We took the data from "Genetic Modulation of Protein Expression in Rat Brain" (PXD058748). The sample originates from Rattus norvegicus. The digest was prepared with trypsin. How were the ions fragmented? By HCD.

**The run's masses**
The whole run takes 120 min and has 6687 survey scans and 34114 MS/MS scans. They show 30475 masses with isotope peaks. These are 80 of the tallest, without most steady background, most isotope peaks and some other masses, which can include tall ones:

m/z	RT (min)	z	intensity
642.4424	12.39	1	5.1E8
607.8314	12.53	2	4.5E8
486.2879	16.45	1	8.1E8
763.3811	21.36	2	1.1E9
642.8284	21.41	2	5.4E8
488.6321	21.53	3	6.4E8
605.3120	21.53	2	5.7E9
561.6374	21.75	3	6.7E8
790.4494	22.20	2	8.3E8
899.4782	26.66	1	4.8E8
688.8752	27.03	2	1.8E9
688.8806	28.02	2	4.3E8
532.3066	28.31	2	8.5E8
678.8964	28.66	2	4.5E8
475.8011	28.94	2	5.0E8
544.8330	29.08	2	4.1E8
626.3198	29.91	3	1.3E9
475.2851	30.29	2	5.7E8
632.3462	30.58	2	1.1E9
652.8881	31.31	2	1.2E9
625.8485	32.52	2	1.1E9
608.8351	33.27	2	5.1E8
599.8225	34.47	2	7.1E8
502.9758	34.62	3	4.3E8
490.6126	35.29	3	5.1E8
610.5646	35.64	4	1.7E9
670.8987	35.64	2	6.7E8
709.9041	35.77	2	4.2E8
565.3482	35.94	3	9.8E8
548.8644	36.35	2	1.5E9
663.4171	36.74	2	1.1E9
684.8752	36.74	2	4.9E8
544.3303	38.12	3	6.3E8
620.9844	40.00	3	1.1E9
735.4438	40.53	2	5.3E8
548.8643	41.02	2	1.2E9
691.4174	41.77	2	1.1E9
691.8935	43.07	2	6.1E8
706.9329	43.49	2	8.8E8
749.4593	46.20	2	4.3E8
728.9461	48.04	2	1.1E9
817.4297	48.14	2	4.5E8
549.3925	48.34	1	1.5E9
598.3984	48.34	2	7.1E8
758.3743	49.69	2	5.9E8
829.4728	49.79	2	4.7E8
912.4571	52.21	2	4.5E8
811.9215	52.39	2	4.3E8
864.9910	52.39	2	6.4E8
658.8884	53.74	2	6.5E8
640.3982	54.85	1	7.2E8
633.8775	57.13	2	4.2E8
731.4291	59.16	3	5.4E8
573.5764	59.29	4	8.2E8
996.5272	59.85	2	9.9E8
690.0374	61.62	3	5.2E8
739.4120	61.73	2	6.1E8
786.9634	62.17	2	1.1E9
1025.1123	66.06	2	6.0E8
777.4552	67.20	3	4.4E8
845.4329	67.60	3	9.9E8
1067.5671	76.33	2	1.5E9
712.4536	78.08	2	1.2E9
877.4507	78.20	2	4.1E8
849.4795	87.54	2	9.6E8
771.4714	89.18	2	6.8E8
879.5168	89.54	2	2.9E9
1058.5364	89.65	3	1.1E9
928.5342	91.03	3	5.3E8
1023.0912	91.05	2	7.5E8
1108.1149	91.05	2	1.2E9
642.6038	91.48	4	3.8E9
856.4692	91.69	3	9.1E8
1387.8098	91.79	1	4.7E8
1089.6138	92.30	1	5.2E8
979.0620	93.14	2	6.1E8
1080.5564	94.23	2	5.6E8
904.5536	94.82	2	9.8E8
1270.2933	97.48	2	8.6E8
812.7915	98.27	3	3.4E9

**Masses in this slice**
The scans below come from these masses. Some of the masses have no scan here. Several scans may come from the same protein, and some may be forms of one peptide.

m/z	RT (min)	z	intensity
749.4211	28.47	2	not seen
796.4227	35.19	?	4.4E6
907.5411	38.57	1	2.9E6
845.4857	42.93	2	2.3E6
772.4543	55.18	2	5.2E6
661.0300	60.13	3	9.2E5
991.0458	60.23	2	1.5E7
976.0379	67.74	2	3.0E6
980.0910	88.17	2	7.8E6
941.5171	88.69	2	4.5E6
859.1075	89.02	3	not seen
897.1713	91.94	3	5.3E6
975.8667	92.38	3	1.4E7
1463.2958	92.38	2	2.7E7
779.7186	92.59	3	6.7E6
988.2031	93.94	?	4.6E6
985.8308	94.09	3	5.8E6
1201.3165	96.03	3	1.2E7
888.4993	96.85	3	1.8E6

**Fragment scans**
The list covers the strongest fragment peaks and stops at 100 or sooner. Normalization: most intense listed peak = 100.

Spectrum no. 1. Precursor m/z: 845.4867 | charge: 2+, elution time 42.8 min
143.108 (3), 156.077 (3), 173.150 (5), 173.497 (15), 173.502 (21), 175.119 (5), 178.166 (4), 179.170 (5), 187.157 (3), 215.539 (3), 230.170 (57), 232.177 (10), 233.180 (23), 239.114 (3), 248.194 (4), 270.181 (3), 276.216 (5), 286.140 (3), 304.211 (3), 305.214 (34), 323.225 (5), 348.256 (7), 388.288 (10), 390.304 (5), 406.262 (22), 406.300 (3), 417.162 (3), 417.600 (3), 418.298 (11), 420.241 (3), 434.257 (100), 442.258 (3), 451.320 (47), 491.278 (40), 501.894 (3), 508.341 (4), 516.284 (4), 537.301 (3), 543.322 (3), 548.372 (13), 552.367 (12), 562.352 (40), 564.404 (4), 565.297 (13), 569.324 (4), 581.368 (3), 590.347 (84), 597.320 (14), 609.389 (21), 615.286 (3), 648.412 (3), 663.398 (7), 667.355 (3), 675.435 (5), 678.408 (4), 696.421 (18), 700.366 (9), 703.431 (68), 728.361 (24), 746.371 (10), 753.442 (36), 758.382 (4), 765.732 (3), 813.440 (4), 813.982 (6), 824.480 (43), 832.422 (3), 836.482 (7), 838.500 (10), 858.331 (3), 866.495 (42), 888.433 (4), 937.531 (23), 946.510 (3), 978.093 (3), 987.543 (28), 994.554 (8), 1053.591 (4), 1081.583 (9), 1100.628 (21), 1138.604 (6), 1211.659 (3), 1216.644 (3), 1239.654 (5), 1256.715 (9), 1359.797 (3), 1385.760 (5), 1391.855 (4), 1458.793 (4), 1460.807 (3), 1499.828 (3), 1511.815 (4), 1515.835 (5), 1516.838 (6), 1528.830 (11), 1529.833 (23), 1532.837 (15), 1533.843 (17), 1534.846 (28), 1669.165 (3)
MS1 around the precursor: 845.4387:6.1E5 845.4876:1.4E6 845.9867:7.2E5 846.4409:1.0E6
Peak labels:
b1 434.257
b3 590.347
b4 703.431
y1 451.320
y6 824.480
b5 866.495
a3 562.352
b2 491.278
y5 753.442
whole tag 305.214
y7 987.543
b6 937.531
a1 406.262
y8 1100.628
y3 609.389
y4 696.421
y2 552.367
a5 838.500
y10 1256.715
b8 1081.583
b7 994.554
parent-H2O++ 836.482
b9 1138.604
a4 675.435
b10 1239.654
y4-H2O 678.408
a8 1053.591
int GVL 270.181
a10 1211.659
Sequences that fit:
1) [TMTpro]-EGVLYAGSGTK[TMTpro] (confidence 99%)
Protein: DNA-binding protein SMUBP-2 (Ighmbp2, Q9EQN5)

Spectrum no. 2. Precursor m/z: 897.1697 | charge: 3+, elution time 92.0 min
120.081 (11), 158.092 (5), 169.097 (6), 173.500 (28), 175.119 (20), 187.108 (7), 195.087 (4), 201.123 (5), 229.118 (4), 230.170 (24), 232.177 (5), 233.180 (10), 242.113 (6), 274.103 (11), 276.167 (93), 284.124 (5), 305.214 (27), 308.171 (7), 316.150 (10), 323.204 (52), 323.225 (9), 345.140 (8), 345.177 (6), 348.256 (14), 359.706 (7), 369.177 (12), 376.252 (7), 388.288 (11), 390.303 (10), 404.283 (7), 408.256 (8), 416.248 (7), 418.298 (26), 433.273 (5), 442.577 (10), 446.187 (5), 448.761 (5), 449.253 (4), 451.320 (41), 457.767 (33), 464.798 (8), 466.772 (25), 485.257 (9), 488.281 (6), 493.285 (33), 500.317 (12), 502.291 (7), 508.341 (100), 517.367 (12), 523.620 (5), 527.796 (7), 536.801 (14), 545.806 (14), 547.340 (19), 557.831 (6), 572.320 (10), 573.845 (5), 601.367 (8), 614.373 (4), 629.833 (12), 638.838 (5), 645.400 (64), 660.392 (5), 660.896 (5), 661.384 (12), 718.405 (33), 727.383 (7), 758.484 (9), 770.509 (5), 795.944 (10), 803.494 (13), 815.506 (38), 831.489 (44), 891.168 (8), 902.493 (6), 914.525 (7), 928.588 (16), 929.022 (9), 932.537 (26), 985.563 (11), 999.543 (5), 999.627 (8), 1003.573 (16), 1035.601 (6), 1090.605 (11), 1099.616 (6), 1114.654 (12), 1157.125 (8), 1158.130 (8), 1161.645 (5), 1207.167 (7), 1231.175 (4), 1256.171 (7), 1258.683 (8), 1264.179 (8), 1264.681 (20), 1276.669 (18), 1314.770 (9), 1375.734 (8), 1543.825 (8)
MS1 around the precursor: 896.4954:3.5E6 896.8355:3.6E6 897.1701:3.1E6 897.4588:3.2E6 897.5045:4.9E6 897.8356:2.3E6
Peak labels:
y2 508.341
y3 645.400
y3++ 323.204
b5 831.489
y1 451.320
y5 815.506
b4 718.405
whole tag 305.214
b1 418.298
b6 932.537
b2 547.340
b10 1276.669
y6 928.588
b7 1003.573
a5 803.494
y7++ 500.317
b3 661.384
y8 1114.654
b8 1090.605
b7-H2O 985.563
int SAD 274.103
a1 390.303
int SLD 316.150
y4 758.484
y10 1314.770
b11 1375.734
y6++ 464.798
int ASAD 345.140
parent-H2O+++ 891.168
y7 999.627
y5++ 408.256
b6-H2O 914.525
int VS 187.108
int GLH 308.171
int VS-H2O 169.097
y8++ 557.831
b9 1161.645
int SL 201.123
int LD 229.118
int HG 195.087
y9++ 614.373
Sequences that fit:
1) [TMTpro]-LENGLTASADVSLDALGLHGK[TMTpro] (confidence 99%)
Protein: Formin 2 (Fmn2, A0A8I6AUE2)

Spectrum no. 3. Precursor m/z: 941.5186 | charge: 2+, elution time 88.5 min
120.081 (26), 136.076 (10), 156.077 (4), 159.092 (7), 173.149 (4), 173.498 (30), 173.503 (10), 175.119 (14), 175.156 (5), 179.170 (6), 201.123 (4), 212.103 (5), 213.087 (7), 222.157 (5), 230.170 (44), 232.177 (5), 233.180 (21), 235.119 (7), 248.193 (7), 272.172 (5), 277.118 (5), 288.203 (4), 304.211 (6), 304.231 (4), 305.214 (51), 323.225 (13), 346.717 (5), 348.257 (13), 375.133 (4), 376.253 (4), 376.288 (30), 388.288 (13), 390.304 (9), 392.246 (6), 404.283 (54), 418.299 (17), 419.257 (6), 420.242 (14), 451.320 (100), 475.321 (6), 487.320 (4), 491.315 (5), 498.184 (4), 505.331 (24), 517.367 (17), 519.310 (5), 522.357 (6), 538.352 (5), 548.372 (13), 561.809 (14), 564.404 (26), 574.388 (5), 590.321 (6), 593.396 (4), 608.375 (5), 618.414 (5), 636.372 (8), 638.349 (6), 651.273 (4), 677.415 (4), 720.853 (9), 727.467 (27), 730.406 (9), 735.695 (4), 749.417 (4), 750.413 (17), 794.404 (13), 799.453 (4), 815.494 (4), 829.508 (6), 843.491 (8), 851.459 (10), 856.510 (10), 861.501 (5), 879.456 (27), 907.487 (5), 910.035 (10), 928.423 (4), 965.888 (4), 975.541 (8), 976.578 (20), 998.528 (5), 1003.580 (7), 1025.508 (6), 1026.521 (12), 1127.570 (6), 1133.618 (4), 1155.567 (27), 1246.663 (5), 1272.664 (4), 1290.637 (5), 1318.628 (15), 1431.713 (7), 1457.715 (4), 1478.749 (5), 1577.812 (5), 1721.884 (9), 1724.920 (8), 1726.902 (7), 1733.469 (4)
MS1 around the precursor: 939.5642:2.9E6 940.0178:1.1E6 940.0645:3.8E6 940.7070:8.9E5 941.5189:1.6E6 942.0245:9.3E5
Peak labels:
y1 451.320
b1 404.283
whole tag 305.214
a1 376.288
b5 879.456
y3 727.467
b7 1155.567
immonium F 120.081
y2 564.404
b2 505.331
b4 750.413
b8 1318.628
b6 1026.521
a5 851.459
y4 856.510
immonium Y 136.076
b3 636.372
b9 1431.713
y5 1003.580
a7 1127.570
a8 1290.637
a6 998.528
y7 1246.663
y9 1478.749
a3 608.375
int EF 277.118
b2-H2O 487.320
int MNE 375.133
Sequences that fit:
1) [TMTpro]-VTMNEFEYLK[TMTpro] (confidence 99%)
Protein: RAC-alpha serine/threonine-protein kinase (Akt1, P47196)

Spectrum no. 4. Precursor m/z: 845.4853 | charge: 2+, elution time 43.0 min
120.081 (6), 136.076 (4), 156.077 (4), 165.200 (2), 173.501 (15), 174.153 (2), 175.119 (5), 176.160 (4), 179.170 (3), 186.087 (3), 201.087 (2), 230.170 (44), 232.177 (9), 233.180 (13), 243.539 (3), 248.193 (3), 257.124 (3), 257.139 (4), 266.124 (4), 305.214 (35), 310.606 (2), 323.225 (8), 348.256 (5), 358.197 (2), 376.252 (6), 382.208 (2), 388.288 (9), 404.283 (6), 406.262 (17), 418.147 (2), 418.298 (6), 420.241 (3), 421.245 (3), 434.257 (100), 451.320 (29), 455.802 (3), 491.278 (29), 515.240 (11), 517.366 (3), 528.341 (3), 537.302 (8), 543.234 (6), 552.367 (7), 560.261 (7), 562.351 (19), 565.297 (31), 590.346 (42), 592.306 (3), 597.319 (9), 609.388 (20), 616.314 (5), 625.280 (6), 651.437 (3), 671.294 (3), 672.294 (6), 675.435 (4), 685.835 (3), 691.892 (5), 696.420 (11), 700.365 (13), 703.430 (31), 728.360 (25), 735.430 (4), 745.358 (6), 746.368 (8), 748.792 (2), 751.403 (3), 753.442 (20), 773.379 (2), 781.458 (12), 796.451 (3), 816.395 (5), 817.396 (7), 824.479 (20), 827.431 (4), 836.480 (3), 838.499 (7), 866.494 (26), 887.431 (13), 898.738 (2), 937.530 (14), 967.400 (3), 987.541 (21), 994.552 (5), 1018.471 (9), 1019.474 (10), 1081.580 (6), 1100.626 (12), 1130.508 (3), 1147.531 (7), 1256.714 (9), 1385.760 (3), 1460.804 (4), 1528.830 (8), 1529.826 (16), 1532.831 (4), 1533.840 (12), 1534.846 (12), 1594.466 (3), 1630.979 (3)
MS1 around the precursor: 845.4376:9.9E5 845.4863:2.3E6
Same precursor as scan 1 and at about the same time. The peaks in common include scan 1's y2, y3, y4, y5, y6, y7, y8 and y10.
Peak labels:
b1 434.257
b3 590.346
whole tag 305.214
b4 703.430
y1 451.320
b2 491.278
b5 866.494
y7 987.541
y5 753.442
y6 824.479
y3 609.388
a3 562.351
a1 406.262
b6 937.530
y8 1100.626
y4 696.420
y10 1256.714
y2 552.367
a5 838.499
b8 1081.580
b7 994.552
a4 675.435
y5-H2O 735.430
immonium Y 136.076
parent-H2O++ 836.480
Sequences that fit:
1) [TMTpro]-EGVLYAGSGTK[TMTpro] (confidence 99%)
Protein: DNA-binding protein SMUBP-2 (Ighmbp2, Q9EQN5)

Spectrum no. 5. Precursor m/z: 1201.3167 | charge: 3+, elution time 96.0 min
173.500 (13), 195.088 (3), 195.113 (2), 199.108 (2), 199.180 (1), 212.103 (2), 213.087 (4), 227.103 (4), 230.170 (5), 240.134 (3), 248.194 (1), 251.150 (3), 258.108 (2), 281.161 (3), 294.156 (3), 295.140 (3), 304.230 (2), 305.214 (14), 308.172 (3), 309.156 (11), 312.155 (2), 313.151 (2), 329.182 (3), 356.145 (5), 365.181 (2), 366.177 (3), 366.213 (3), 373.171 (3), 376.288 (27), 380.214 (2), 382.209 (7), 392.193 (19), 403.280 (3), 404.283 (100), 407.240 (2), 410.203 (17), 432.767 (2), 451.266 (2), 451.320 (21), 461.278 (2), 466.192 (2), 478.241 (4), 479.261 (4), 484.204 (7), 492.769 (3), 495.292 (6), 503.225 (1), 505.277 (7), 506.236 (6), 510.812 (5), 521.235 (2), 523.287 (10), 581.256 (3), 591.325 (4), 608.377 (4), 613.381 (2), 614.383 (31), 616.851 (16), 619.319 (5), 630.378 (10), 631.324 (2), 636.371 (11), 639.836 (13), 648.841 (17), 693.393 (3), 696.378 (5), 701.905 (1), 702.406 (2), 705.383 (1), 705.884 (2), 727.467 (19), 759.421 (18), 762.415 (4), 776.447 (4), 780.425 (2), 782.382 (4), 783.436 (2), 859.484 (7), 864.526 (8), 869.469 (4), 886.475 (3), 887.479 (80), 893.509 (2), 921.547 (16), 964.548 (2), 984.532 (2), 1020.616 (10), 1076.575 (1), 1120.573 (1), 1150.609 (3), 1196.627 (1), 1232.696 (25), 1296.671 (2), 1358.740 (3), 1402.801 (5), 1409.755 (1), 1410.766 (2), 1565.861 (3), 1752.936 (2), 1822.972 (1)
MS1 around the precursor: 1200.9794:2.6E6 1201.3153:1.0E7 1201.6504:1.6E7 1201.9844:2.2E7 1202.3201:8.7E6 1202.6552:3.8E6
Peak labels:
b1 404.283
b5 887.479
y2 614.383
a1 376.288
y8 1232.696
y1 451.320
y3 727.467
b4 759.421
int PPNT 410.203
y5 921.547
y8++ 616.851
whole tag 305.214
int PPNTLI 636.371
int PPN 309.156
y6 1020.616
b3 630.378
int PPNTL 523.287
y4 864.526
a5 859.484
int PEEQ 484.204
int PDVGH 506.236
int PEE 356.145
y10 1402.801
int PDVGHL 619.319
y6++ 510.812
int PD 213.087
b5-H2O 869.469
int PE 227.103
int GH 195.088
int GHL 308.172
int PNT-H2O 295.140
int VGH 294.156
y10-NH3++ 693.393
y11 1565.861
int PEEQP 581.256
int HL 251.150
int NTL 329.182
b10 13C 1410.766
y11++ 783.436
int EQ 258.108
b6 984.532
int PE-CO 199.108
y4++ 432.767
int PNT 313.151
int VGHL 407.240
int PDV 312.155
int PP 195.113
y10++ 13C 702.406
y5++ 461.278
b9 1296.671
int PN 212.103
b10 1409.755
y14 1822.972
y10++ 701.905
Sequences that fit:
1) [TMTpro]-VPEEQPPNTLIGSLAADYGLPDVGHLYK[TMTpro] (confidence 99%)
Protein: Protocadherin 1 (Pcdh1, A0A8I5XVV3)

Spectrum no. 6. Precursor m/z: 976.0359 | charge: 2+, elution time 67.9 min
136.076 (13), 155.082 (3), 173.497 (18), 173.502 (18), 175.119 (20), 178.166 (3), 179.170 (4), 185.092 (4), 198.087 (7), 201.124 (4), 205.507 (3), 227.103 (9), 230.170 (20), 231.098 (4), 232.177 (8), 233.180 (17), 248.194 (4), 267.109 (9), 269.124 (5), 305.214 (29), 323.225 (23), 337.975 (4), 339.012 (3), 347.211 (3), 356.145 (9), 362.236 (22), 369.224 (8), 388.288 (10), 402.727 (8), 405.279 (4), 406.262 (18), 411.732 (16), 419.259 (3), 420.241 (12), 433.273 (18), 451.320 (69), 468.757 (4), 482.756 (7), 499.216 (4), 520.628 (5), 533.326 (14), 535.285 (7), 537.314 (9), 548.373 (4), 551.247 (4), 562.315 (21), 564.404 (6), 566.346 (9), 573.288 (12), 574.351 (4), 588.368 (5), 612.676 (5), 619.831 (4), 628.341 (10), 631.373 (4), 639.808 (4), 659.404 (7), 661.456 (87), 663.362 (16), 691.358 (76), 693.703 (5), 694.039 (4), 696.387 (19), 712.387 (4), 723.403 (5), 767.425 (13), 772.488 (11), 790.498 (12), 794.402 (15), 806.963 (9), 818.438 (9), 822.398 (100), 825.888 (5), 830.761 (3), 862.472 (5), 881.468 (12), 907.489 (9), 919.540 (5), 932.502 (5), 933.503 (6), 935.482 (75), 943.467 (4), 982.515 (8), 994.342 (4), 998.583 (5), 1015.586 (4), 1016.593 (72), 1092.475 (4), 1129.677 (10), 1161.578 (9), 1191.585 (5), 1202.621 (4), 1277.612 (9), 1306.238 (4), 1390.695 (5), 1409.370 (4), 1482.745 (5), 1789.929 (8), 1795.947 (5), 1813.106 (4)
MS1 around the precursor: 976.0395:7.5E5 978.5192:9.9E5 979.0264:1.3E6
Peak labels:
b5 822.398
y3 661.456
b4 691.358
b6 935.482
y6 1016.593
y1 451.320
whole tag 305.214
b1 362.236
b3 562.315
b2 433.273
a4 663.362
a5 794.402
y4 790.498
y4-H2O 772.488
y7 1129.677
int PE 227.103
int PEE 356.145
a6 907.489
b8 1161.578
y2 564.404
y6-H2O 998.583
y5 919.540
b11-H2O 1482.745
a2 405.279
Sequences that fit:
1) [TMTpro]-GAEEMLPEEPLK[TMTpro] (confidence 99%)
Protein: Endoplasmic reticulum aminopeptidase 1 (Erap1, Q9JJ22)

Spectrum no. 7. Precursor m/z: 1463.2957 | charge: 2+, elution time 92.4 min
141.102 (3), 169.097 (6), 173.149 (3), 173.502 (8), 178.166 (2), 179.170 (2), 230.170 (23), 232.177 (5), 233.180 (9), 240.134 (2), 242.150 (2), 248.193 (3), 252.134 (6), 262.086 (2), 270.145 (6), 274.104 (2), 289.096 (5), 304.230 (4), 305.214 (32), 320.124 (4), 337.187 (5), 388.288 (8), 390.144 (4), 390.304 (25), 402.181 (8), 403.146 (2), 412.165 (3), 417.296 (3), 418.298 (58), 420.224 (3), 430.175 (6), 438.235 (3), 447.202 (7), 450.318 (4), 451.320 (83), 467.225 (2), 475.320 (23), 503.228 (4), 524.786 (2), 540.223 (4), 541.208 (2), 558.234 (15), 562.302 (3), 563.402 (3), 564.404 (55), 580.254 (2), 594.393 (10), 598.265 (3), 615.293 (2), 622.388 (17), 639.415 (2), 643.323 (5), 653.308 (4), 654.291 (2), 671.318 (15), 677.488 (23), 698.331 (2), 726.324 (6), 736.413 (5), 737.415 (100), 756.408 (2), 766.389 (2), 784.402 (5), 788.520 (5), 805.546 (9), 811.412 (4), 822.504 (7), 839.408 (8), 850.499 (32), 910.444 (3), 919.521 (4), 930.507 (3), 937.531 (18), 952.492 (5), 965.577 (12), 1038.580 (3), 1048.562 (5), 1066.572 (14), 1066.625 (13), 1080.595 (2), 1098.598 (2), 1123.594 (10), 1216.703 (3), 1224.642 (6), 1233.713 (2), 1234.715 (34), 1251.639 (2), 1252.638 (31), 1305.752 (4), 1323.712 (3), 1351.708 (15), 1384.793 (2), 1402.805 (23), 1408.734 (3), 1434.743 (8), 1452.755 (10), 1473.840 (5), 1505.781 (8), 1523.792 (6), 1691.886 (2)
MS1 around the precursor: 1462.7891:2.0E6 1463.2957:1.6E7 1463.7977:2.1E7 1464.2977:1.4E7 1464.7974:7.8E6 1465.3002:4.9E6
Peak labels:
b4 737.415
y1 451.320
b1 418.298
y2 564.404
y8 1234.715
whole tag 305.214
b5 850.499
b9 1252.638
a1 390.304
b2 475.320
y10 1402.805
y3 677.488
b6 937.531
b3 622.388
int PATC[Carbamidomethyl]Q 558.234
b10 1351.708
int PATC[Carbamidomethyl]QI 671.318
b7 1066.572
y6 1066.625
y5 965.577
b11 1452.755
a3 594.393
b8 1123.594
y4 805.546
b11-H2O 1434.743
int C[Carbamidomethyl]QI 402.181
b12-H2O 1505.781
a5 822.504
int PATC[Carbamidomethyl] 430.175
int TAP 270.145
b12 1523.792
a9 1224.642
int TAP-H2O 252.134
int AP 169.097
b7-H2O 1048.562
int C[Carbamidomethyl]Q 289.096
y11 1473.840
int APAP 337.187
y4-NH3 788.520
int TC[Carbamidomethyl]Q 390.144
int TC[Carbamidomethyl]QI 503.228
y9 1305.752
b6-H2O 919.521
int GFD 320.124
int PAPAT 438.235
a10 1323.712
a7 1038.580
int AP-CO 141.102
y15++ 930.507
y8-H2O 1216.703
int PAPATC[Carbamidomethyl] 598.265
int SEG 274.104
int SEGE 403.146
int APA 240.134
int TC[Carbamidomethyl] 262.086
y10-H2O 1384.793
int QI 242.150
b14 1691.886
Sequences that fit:
1) [TMTpro]-LGFDISEGEVTAPAPATC[Carbamidomethyl]QILK[TMTpro] (confidence 99%)
Protein: Phospholysine phosphohistidine inorganic pyrophosphate phosphatase (Lhpp, Q5I0D5)

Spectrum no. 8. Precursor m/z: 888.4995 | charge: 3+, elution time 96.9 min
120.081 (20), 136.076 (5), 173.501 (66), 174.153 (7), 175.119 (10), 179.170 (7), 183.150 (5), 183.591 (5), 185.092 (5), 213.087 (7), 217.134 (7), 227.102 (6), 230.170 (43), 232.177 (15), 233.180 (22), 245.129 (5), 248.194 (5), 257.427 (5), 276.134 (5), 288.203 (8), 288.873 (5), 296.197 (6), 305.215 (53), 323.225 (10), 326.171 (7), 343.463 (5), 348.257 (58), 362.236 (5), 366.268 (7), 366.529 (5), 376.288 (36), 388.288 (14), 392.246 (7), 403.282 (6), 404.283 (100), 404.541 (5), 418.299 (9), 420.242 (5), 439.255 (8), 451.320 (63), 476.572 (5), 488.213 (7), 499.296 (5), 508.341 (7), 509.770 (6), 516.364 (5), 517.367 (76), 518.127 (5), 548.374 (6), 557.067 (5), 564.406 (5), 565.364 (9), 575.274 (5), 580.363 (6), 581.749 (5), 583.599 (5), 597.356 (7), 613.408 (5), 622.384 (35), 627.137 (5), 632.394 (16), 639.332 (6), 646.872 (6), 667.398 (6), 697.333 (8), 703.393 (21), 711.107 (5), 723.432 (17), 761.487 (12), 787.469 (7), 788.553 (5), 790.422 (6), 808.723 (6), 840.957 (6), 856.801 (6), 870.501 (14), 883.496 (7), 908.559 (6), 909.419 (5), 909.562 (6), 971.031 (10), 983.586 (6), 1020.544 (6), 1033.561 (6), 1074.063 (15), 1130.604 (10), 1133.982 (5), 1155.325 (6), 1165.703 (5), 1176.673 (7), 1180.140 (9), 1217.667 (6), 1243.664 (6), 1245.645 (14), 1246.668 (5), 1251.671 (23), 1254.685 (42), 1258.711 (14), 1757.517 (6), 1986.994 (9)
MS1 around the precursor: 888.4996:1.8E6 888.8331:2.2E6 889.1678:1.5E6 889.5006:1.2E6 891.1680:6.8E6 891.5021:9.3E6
Peak labels:
b1 404.283
b2 517.367
y1 451.320
whole tag 305.215
a1 376.288
y3 622.384
b9++ 703.393
immonium F 120.081
y4 723.432
y15++ 1074.063
y8 1258.711
y5 870.501
b4 761.487
b13++ 971.031
y16++ 1130.604
y2 565.364
b7-NH3 1176.673
b7++ 597.356
int PDFQ 488.213
b5 13C 909.562
b11++ 840.957
y6 983.586
b5 908.559
Sequences that fit:
1) [TMTpro]-VLPFFERPDFQLFTGNK[TMTpro] (confidence 99%)
Protein: ERO1-like protein alpha (Ero1a, Q8R4A1)

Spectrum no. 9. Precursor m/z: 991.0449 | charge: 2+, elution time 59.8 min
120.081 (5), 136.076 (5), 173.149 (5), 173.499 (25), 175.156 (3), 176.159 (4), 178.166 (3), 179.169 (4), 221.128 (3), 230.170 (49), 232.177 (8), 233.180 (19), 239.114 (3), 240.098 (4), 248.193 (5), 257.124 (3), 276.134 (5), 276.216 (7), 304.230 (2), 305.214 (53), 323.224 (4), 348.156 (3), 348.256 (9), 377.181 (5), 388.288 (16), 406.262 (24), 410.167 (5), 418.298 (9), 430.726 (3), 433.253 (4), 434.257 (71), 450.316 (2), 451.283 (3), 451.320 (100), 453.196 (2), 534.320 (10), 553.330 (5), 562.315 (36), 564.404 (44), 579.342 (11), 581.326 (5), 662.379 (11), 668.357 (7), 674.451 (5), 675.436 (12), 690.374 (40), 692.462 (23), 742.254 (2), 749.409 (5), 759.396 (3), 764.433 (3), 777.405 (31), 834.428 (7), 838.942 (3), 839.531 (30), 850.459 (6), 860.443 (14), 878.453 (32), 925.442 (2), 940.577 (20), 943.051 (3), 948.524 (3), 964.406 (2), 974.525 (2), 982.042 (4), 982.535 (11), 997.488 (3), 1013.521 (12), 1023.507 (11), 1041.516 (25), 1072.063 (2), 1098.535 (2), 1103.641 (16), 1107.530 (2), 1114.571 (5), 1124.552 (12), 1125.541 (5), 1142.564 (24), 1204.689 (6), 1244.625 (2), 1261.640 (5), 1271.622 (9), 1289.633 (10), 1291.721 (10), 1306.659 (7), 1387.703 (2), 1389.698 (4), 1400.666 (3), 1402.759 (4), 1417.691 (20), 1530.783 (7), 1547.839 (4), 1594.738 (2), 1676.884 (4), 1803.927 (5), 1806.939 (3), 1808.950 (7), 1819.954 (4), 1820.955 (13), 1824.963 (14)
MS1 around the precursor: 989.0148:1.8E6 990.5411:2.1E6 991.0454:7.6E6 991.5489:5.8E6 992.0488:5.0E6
Peak labels:
y1 451.320
b1 434.257
whole tag 305.214
y2 564.404
b3 690.374
b2 562.315
b5 878.453
b4 777.405
y4 839.531
b6 1041.516
a1 406.262
b7 1142.564
y3 692.462
y5 940.577
b9 1417.691
y6 1103.641
b5-H2O 860.443
y3-NH3 675.436
a6 1013.521
b7-H2O 1124.552
parent-NH3++ 982.535
a3 662.379
b6-H2O 1023.507
y8 1291.721
b8 1289.633
a2 534.320
b8-H2O 1271.622
b10 1530.783
y7 1204.689
a5 850.459
a4 749.409
int FQ 276.134
immonium Y 136.076
a8 1261.640
y3-H2O 674.451
a7 1114.571
b7-NH3 1125.541
immonium F 120.081
int TFQ 377.181
y10 1547.839
a9 1389.698
parent-H2O++ 982.042
y9-NH3 1402.759
int QQ 257.124
b9-NH3 1400.666
b4-H2O 759.396
int STYT 453.196
Sequences that fit:
1) [TMTpro]-EQQSTYTFQLK[TMTpro] (confidence 99%)
Protein: Protocadherin 1 (Pcdh1, A0A8I5XVV3)

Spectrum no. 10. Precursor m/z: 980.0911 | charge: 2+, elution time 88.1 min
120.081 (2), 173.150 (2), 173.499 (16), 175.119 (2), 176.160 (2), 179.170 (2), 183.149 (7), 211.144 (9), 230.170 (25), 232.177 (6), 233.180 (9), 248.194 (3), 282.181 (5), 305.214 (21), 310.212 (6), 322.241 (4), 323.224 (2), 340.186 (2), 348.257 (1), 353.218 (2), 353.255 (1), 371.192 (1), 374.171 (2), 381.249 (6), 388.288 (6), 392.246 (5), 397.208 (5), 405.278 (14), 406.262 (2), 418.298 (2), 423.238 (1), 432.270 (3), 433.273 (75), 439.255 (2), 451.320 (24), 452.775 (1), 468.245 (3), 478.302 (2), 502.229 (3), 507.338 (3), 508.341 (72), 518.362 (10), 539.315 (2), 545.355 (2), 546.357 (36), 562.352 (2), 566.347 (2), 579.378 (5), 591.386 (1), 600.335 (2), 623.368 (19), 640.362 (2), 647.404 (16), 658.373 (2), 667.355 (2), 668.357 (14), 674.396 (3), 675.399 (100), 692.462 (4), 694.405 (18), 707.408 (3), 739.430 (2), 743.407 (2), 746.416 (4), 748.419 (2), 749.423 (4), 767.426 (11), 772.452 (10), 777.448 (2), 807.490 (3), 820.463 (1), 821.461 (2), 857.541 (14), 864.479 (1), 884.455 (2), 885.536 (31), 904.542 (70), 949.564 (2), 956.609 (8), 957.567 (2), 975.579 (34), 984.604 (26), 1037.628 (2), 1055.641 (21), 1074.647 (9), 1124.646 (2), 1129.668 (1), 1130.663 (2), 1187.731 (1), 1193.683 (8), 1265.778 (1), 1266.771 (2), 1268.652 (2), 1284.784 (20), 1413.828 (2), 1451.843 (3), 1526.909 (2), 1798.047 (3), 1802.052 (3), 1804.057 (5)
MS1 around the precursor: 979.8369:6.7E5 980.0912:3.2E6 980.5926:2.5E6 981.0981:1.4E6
Peak labels:
b3 675.399
b1 433.273
y2 508.341
y6 904.542
b2 546.357
y7 975.579
b5 885.536
b6 984.604
y1 451.320
whole tag 305.214
b7 1055.641
y10 1284.784
y3 623.368
y4 694.405
a3 647.404
a5 857.541
a1 405.278
a2 518.362
b4 772.452
int PL 211.144
y8 1074.647
a6 956.609
int PL-CO 183.149
int PLV 310.212
int PLVA 381.249
int APL 282.181
int PLAD 397.208
y5 807.490
b11 1451.843
y7-H2O 957.567
y10-H2O 1266.771
int PLVAP 478.302
y12 1526.909
b7-H2O 1037.628
int APLA 353.218
b3-NH3 658.373
y11 1413.828
int LEP 340.186
int EPLV 439.255
y9 1187.731
int PLVAPL 591.386
y6++ 452.775
b9 1265.778
Sequences that fit:
1) [TMTpro]-QLEPLVAPLADGK[TMTpro] (confidence 99%)
Protein: VPS39 subunit of HOPS complex (Vps39, A0A0G2KA50)

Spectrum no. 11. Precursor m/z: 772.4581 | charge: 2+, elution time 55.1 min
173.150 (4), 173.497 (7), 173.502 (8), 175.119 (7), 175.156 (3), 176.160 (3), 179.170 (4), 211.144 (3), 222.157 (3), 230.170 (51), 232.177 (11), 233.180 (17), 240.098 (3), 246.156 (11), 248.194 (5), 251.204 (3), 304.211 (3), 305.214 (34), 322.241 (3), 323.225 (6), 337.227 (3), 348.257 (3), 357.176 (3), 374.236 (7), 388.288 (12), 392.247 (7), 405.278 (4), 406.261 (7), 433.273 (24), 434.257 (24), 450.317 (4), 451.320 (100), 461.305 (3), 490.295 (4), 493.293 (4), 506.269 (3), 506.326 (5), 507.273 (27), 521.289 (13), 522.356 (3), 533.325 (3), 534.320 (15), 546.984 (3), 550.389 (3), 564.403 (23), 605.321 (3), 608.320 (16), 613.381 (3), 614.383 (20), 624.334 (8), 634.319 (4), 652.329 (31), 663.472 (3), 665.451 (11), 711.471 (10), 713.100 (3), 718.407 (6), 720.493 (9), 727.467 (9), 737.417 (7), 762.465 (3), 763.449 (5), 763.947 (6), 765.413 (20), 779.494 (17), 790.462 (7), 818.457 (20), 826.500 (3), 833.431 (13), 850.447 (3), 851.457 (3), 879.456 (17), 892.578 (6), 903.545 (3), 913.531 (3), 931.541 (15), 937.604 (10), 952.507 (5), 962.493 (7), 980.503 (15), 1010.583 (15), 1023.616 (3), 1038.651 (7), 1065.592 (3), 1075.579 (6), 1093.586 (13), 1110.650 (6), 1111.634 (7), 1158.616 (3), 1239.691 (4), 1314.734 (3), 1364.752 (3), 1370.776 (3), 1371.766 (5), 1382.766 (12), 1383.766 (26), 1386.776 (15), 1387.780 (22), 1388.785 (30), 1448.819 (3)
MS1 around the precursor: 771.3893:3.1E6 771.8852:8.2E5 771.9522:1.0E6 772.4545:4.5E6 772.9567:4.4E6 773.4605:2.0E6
Peak labels:
y1 451.320
whole tag 305.214
b3 652.329
b1 434.257
y2 564.403
b4 765.413
y4 779.494
b5 879.456
b6 980.503
b7 1093.586
b2 521.289
y3 665.451
a3 624.334
b6-H2O 962.493
a1 406.261
a4 737.417
y7 1110.650
y5 892.578
b7-H2O 1075.579
parent-NH3++ 763.947
a6 952.507
parent-H2O++ 763.449
b3-H2O 634.319
a2 493.293
y6 1023.616
a5 851.457
a7 1065.592
y4-NH3 762.465
Sequences that fit:
1) [TMTpro]-ESMINTIK[TMTpro] (confidence 90%)
Protein: Fibronectin type III and SPRY domain containing 1-like (Fsd1l, A0A0G2JZ60)

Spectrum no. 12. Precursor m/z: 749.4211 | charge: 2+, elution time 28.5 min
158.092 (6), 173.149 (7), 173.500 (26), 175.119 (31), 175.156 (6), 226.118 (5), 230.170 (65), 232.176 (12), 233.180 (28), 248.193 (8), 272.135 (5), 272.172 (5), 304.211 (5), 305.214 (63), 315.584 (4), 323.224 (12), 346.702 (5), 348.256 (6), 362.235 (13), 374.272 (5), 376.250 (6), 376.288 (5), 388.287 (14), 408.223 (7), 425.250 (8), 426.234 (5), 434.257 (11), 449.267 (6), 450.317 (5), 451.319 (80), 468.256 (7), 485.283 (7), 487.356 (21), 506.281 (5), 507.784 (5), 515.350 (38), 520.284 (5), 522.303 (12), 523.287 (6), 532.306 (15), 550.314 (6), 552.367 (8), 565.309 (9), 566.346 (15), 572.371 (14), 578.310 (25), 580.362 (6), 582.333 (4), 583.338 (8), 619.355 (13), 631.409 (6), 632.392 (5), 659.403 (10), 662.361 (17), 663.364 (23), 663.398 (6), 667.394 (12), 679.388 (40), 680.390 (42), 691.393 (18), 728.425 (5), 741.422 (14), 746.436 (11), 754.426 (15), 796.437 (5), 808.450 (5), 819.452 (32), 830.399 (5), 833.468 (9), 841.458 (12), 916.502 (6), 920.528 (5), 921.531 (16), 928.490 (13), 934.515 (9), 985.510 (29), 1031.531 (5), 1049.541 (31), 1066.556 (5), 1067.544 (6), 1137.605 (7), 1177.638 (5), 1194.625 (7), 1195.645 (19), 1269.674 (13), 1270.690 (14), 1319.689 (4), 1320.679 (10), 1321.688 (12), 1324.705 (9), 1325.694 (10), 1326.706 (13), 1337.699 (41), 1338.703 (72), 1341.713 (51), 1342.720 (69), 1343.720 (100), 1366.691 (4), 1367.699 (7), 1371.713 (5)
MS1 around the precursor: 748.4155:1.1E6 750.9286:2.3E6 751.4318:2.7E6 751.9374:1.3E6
Peak labels:
whole tag 305.214
y6 679.388
b5 819.452
y1 175.119
b3 578.310
b4 691.393
y6-NH3 662.361
b1 362.235
y5-NH3 565.309
y4-NH3 468.256
y4 485.283
a4 663.398
b2 449.267
a3 550.314
y1-NH3 158.092
b6 916.502
y2-NH3 272.135
y8 920.528
y5 582.333
Sequences that fit:
1) [TMTpro]-GSEIQPPPVNR (confidence 90%)
Protein: GRB2-associated-binding protein 2 (Gab2, Q9EQH1)

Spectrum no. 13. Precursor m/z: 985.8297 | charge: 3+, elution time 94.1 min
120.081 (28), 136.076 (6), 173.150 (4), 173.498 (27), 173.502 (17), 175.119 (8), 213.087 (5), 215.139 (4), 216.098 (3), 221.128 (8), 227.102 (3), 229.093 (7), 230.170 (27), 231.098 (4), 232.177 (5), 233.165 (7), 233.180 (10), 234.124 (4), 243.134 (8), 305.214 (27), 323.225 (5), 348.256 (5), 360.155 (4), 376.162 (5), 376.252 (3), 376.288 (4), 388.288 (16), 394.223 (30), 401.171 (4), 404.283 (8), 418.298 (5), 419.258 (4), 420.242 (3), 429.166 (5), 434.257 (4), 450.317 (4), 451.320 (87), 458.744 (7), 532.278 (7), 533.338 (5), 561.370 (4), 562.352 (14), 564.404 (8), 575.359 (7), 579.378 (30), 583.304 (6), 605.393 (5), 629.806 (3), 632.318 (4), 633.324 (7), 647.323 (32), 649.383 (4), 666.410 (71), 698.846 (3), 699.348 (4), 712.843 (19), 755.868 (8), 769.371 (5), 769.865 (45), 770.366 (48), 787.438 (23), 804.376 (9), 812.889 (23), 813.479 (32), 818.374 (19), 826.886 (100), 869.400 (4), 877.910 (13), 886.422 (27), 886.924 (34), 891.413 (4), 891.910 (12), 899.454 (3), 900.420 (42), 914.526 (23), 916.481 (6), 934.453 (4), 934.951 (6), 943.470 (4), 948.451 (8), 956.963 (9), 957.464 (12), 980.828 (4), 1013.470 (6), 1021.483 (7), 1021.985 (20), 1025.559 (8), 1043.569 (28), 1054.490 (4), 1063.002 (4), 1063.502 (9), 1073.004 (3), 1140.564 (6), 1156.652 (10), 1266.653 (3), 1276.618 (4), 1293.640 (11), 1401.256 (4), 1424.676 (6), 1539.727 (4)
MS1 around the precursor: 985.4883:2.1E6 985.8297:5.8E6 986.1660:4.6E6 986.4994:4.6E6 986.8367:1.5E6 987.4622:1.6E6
Peak labels:
b11++ 826.886
y1 451.320
y3 666.410
b10++ 13C 770.366
b10++ 769.865
b12++ 900.420
b8++ 647.323
y4 813.479
y2 579.378
b4++ 394.223
y6 1043.569
immonium F 120.081
whole tag 305.214
b4 787.438
y5 914.526
b11-NH3++ 818.374
b9++ 712.843
y2-NH3 562.352
b13++ 13C 957.464
b12-NH3++ 891.910
b8 1293.640
y7 1156.652
b15-NH3++ 1063.502
b13++ 956.963
int IE 243.134
b13-NH3++ 948.451
y6-H2O 1025.559
b6++ 532.278
b14++ 1021.483
b5++ 458.744
b2 575.359
int NN 229.093
b5 916.481
b9 1424.676
int PD 213.087
int NNF 376.162
b1 419.258
int TE 231.098
y2-H2O 561.370
y3-NH3 649.383
b15-H2O++ 1063.002
b8-NH3 1276.618
int IE-CO 215.139
b12-H2O++ 891.413
int SQ 216.098
b5-NH3 899.454
Sequences that fit:
1) [TMTpro]-NRPDEFTEMNNFIETFSQK[TMTpro] (confidence 99%)
Protein: Sorting nexin 7 (Snx7, F7EXP7)

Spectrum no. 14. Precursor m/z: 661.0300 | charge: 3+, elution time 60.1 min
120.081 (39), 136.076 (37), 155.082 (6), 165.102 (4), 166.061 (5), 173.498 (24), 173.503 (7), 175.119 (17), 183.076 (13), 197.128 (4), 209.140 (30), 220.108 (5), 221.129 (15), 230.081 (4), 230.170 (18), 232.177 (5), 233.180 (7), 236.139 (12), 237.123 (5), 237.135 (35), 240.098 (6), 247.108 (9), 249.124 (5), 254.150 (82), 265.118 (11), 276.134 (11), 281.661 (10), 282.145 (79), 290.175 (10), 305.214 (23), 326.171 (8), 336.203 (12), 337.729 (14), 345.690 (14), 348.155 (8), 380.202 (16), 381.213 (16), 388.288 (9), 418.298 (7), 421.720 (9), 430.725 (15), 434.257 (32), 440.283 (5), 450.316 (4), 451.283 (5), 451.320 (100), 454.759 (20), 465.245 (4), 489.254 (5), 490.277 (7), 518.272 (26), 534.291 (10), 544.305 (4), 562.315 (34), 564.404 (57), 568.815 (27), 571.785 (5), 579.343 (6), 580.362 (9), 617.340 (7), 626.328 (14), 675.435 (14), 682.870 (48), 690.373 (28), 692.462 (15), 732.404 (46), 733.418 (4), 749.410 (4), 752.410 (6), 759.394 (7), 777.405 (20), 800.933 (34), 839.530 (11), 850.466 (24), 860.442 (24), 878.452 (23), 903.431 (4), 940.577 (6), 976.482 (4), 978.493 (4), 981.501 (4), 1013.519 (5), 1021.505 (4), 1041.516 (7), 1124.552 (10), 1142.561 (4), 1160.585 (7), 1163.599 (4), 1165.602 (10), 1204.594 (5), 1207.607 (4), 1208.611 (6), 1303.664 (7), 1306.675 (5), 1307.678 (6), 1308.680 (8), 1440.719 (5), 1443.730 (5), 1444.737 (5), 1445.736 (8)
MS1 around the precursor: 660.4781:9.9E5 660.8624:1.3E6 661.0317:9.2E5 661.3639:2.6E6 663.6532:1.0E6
Same neutral mass as scan 9, at another charge and at about the same time. Recurring here: scan 9's b5, b6, b7, y1, y2, y3, y4 and y5.
Peak labels:
y1 451.320
y2 564.404
immonium F 120.081
immonium Y 136.076
b2 562.315
b1 434.257
b3 690.373
b5-H2O 860.442
whole tag 305.214
b5 878.452
b4 777.405
y3 692.462
y3-NH3 675.435
y4 839.530
b7-H2O 1124.552
b4-H2O 759.394
b6 1041.516
y5 940.577
a6 1013.519
b2-H2O 544.305
a4 749.410
b7 1142.561
Sequences that fit:
1) [TMTpro]-EQQSTYTFQLK[TMTpro] (confidence 90%)
Protein: Protocadherin 1 (Pcdh1, A0A8I5XVV3)

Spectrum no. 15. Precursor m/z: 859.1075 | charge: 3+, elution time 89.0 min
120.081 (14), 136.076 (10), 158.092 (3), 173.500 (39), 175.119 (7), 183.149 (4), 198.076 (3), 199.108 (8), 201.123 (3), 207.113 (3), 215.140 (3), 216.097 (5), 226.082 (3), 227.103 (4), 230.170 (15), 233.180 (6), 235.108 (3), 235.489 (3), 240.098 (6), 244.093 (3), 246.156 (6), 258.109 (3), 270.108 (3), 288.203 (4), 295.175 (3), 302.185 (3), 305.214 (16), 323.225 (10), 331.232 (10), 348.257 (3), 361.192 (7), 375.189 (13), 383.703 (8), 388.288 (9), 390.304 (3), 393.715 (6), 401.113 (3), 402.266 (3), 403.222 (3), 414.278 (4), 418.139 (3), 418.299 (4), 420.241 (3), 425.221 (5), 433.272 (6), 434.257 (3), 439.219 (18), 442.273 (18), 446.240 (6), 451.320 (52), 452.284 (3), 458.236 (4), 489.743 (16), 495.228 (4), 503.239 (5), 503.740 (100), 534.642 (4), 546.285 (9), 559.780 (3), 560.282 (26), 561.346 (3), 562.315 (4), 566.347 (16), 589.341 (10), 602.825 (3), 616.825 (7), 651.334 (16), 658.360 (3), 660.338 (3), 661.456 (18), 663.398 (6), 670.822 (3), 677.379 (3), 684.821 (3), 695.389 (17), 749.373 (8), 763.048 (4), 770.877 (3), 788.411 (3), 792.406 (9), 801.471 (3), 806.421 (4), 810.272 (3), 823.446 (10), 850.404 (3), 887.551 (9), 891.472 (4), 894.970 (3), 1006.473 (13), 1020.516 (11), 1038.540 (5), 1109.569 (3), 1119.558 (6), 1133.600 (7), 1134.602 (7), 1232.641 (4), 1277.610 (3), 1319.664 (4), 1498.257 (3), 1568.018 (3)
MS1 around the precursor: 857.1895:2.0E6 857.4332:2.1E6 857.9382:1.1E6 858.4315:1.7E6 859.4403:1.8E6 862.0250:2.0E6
Peak labels:
b5++ 503.740
y1 451.320
b6++ 560.282
b1 442.273
b4++ 439.219
y3 695.389
y2 566.347
whole tag 305.214
b8-H2O++ 651.334
immonium F 120.081
b3++ 375.189
b5 1006.473
y4 823.446
b2 589.341
y7-H2O++ 546.285
b3 749.373
b7++ 616.825
b6 1119.558
int QE-H2O 240.098
int SQ 216.097
y6 1038.540
a1 414.278
b5-NH3++ 495.228
y4-NH3 806.421
b8 1319.664
b7 1232.641
y4-H2O++ 403.222
int LS 201.123
a2 561.346
int QE 258.109
int C[Carbamidomethyl]QE 418.139
y7 1109.569
b2++ 295.175
int SF-CO 207.113
y3-H2O 677.379
b8++ 660.338
int SF 235.108
Sequences that fit:
1) [TMTpro]-HFC[Carbamidomethyl]QEILSFASQQEDK[TMTpro] (confidence 99%)
Protein: Trafficking protein particle complex subunit 10 (Trappc10, F1MAQ4)

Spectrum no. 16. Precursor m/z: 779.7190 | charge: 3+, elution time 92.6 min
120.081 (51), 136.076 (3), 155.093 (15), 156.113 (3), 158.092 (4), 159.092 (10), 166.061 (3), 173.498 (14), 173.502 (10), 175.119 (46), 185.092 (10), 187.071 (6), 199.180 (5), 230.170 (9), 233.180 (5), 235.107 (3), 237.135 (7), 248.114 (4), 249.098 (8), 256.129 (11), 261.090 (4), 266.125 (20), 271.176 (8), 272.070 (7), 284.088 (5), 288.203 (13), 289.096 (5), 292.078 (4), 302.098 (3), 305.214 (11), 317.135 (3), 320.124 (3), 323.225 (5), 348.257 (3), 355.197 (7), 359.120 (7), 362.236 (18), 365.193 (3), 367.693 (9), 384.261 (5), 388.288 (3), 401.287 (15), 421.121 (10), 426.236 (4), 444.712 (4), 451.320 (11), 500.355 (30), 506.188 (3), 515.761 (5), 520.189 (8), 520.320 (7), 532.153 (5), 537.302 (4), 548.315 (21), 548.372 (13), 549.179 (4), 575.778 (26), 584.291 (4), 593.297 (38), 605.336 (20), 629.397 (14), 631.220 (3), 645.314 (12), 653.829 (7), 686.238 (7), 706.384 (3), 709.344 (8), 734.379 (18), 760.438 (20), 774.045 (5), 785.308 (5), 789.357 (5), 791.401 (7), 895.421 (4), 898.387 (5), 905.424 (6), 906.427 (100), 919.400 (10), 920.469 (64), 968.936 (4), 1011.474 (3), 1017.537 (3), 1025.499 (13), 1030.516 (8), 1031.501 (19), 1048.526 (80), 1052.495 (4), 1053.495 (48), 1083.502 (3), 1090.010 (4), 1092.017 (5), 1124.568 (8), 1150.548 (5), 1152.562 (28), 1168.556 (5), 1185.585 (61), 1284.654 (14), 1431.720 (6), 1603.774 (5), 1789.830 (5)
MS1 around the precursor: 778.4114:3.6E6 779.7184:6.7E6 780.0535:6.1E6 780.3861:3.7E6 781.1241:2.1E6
Peak labels:
b6 906.427
y8 1048.526
y7 920.469
y9 1185.585
immonium F 120.081
b7 1053.495
y1 175.119
y9++ 593.297
y4 500.355
b8 1152.562
b2 548.315
int HQ 266.125
b3 605.336
y6 760.438
y8-NH3 1031.501
b1 362.236
b4 734.379
y3 401.287
y10 1284.654
y5 629.397
a7 1025.499
y2 288.203
b9++ 645.314
whole tag 305.214
int C[Carbamidomethyl]ME 421.121
immonium W 159.092
b13++ 919.400
int C[Carbamidomethyl]MEV 520.189
a8 1124.568
y2-NH3 271.176
b10++ 709.344
y8-H2O 1030.516
int VH 237.135
int GEGD 359.120
b5 791.401
a2 520.320
y11 1431.720
int GE 187.071
b11++ 789.357
parent-NH3+++ 774.045
y15 1789.830
y3-NH3 384.261
y8-H2O++ 515.761
y13 1603.774
int EGD-H2O 284.088
int QC[Carbamidomethyl] 289.096
y9-NH3 1168.556
y1-NH3 158.092
int ME 261.090
y15++ 895.421
int C[Carbamidomethyl]M 292.078
b14++ 968.936
y9-H2O++ 584.291
int QC[Carbamidomethyl]ME 549.179
int GDF 320.124
int EGD 302.098
a4 706.384
int VHQ 365.193
Sequences that fit:
1) [TMTpro]-GWGEGDFVHQC[Carbamidomethyl]MEVLLR (confidence 99%)
Protein: RCG25289 (Epm2aip1, A6I3J2)

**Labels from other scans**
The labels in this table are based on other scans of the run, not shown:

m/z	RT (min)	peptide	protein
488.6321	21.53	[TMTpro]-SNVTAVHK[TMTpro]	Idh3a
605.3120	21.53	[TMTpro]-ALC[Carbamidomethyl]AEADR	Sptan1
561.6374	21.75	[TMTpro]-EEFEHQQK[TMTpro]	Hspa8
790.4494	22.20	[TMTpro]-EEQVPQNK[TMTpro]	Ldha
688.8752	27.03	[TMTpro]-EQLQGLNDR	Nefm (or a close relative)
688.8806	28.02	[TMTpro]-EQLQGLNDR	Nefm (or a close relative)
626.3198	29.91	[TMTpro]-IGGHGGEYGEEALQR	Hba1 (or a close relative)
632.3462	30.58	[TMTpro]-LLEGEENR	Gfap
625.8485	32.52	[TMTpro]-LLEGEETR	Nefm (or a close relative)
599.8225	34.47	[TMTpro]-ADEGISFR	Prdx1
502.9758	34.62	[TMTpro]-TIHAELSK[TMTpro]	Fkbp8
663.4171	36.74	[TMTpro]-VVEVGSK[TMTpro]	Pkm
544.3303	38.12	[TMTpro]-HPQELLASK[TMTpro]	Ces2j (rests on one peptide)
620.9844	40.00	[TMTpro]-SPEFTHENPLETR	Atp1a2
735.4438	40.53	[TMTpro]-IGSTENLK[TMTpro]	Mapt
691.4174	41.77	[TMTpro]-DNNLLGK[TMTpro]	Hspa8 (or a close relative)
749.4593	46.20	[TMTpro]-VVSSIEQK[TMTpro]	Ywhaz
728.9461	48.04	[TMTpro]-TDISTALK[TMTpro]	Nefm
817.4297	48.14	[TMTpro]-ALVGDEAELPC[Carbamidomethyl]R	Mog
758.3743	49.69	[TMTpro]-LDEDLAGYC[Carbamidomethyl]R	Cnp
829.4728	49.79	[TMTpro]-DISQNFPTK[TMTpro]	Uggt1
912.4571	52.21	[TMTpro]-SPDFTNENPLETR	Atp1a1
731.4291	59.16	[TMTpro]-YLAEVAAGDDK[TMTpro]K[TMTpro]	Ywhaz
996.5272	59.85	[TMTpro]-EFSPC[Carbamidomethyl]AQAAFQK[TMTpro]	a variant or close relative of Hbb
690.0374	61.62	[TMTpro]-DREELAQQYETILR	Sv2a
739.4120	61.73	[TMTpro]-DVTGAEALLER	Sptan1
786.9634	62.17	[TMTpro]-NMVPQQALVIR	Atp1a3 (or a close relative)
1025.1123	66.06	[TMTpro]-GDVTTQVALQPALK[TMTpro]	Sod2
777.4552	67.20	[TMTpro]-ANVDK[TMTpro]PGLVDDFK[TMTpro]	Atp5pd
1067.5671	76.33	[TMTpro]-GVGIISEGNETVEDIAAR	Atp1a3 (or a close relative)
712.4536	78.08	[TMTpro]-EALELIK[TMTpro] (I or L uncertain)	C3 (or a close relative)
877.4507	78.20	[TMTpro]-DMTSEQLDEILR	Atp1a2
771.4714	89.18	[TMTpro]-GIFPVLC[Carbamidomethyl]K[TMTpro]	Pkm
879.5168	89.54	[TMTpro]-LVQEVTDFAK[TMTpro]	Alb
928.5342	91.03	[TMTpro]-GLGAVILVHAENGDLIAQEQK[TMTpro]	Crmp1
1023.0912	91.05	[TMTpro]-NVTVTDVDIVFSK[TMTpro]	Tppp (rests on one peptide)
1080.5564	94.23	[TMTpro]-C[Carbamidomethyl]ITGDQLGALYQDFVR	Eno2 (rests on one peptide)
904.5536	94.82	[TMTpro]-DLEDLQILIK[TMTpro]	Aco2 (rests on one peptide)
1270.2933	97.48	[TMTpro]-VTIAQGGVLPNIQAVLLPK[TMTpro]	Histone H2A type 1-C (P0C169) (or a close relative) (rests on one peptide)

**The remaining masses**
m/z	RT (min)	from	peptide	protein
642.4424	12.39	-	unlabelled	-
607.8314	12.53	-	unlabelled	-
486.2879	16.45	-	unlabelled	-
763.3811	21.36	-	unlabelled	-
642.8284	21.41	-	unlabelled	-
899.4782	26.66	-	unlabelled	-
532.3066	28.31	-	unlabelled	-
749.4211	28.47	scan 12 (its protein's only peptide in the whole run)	[TMTpro]-GSEIQPPPVNR	Gab2 (rests on one peptide)
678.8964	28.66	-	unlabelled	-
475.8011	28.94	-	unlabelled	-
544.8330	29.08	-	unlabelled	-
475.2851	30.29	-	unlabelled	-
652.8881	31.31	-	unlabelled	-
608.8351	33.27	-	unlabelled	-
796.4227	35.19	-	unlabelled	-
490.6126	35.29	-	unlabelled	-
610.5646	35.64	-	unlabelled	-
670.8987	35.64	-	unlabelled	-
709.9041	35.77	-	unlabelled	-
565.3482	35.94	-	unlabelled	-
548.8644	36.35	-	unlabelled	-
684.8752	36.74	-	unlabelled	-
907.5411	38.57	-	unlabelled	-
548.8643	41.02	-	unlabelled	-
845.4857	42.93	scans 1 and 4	[TMTpro]-EGVLYAGSGTK[TMTpro]	Ighmbp2
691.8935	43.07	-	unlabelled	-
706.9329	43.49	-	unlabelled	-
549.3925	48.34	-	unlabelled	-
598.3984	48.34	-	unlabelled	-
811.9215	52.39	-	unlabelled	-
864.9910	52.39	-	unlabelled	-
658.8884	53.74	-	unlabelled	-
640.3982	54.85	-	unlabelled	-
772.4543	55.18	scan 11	[TMTpro]-ESMINTIK[TMTpro]	Fsd1l
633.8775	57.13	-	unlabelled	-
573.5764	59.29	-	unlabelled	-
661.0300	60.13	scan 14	[TMTpro]-EQQSTYTFQLK[TMTpro]	Pcdh1
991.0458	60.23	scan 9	[TMTpro]-EQQSTYTFQLK[TMTpro]	Pcdh1
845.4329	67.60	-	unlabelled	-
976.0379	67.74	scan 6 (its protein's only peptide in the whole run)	[TMTpro]-GAEEMLPEEPLK[TMTpro]	Erap1 (rests on one peptide)
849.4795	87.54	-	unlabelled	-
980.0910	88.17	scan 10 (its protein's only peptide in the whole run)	[TMTpro]-QLEPLVAPLADGK[TMTpro]	Vps39 (rests on one peptide)
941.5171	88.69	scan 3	[TMTpro]-VTMNEFEYLK[TMTpro]	Akt1
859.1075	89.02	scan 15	[TMTpro]-HFC[Carbamidomethyl]QEILSFASQQEDK[TMTpro]	Trappc10
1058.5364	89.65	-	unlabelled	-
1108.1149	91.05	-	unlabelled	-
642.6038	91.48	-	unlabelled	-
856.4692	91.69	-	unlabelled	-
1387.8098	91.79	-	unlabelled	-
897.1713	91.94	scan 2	[TMTpro]-LENGLTASADVSLDALGLHGK[TMTpro]	Fmn2
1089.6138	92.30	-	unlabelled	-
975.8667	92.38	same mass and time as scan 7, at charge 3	[TMTpro]-LGFDISEGEVTAPAPATC[Carbamidomethyl]QILK[TMTpro]	Lhpp
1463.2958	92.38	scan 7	[TMTpro]-LGFDISEGEVTAPAPATC[Carbamidomethyl]QILK[TMTpro]	Lhpp
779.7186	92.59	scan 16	[TMTpro]-GWGEGDFVHQC[Carbamidomethyl]MEVLLR	Epm2aip1
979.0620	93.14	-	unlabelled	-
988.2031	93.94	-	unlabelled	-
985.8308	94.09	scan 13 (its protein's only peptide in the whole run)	[TMTpro]-NRPDEFTEMNNFIETFSQK[TMTpro]	Snx7 (rests on one peptide)
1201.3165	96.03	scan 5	[TMTpro]-VPEEQPPNTLIGSLAADYGLPDVGHLYK[TMTpro]	Pcdh1
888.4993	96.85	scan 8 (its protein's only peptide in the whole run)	[TMTpro]-VLPFFERPDFQLFTGNK[TMTpro]	Ero1a (rests on one peptide)
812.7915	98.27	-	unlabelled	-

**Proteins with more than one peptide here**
- Scans 5, 9 and 14: 2 peptides of Protocadherin 1 (Pcdh1, A0A8I5XVV3). These scans cover residues 57-84 and 669-679 of its 1231 residues.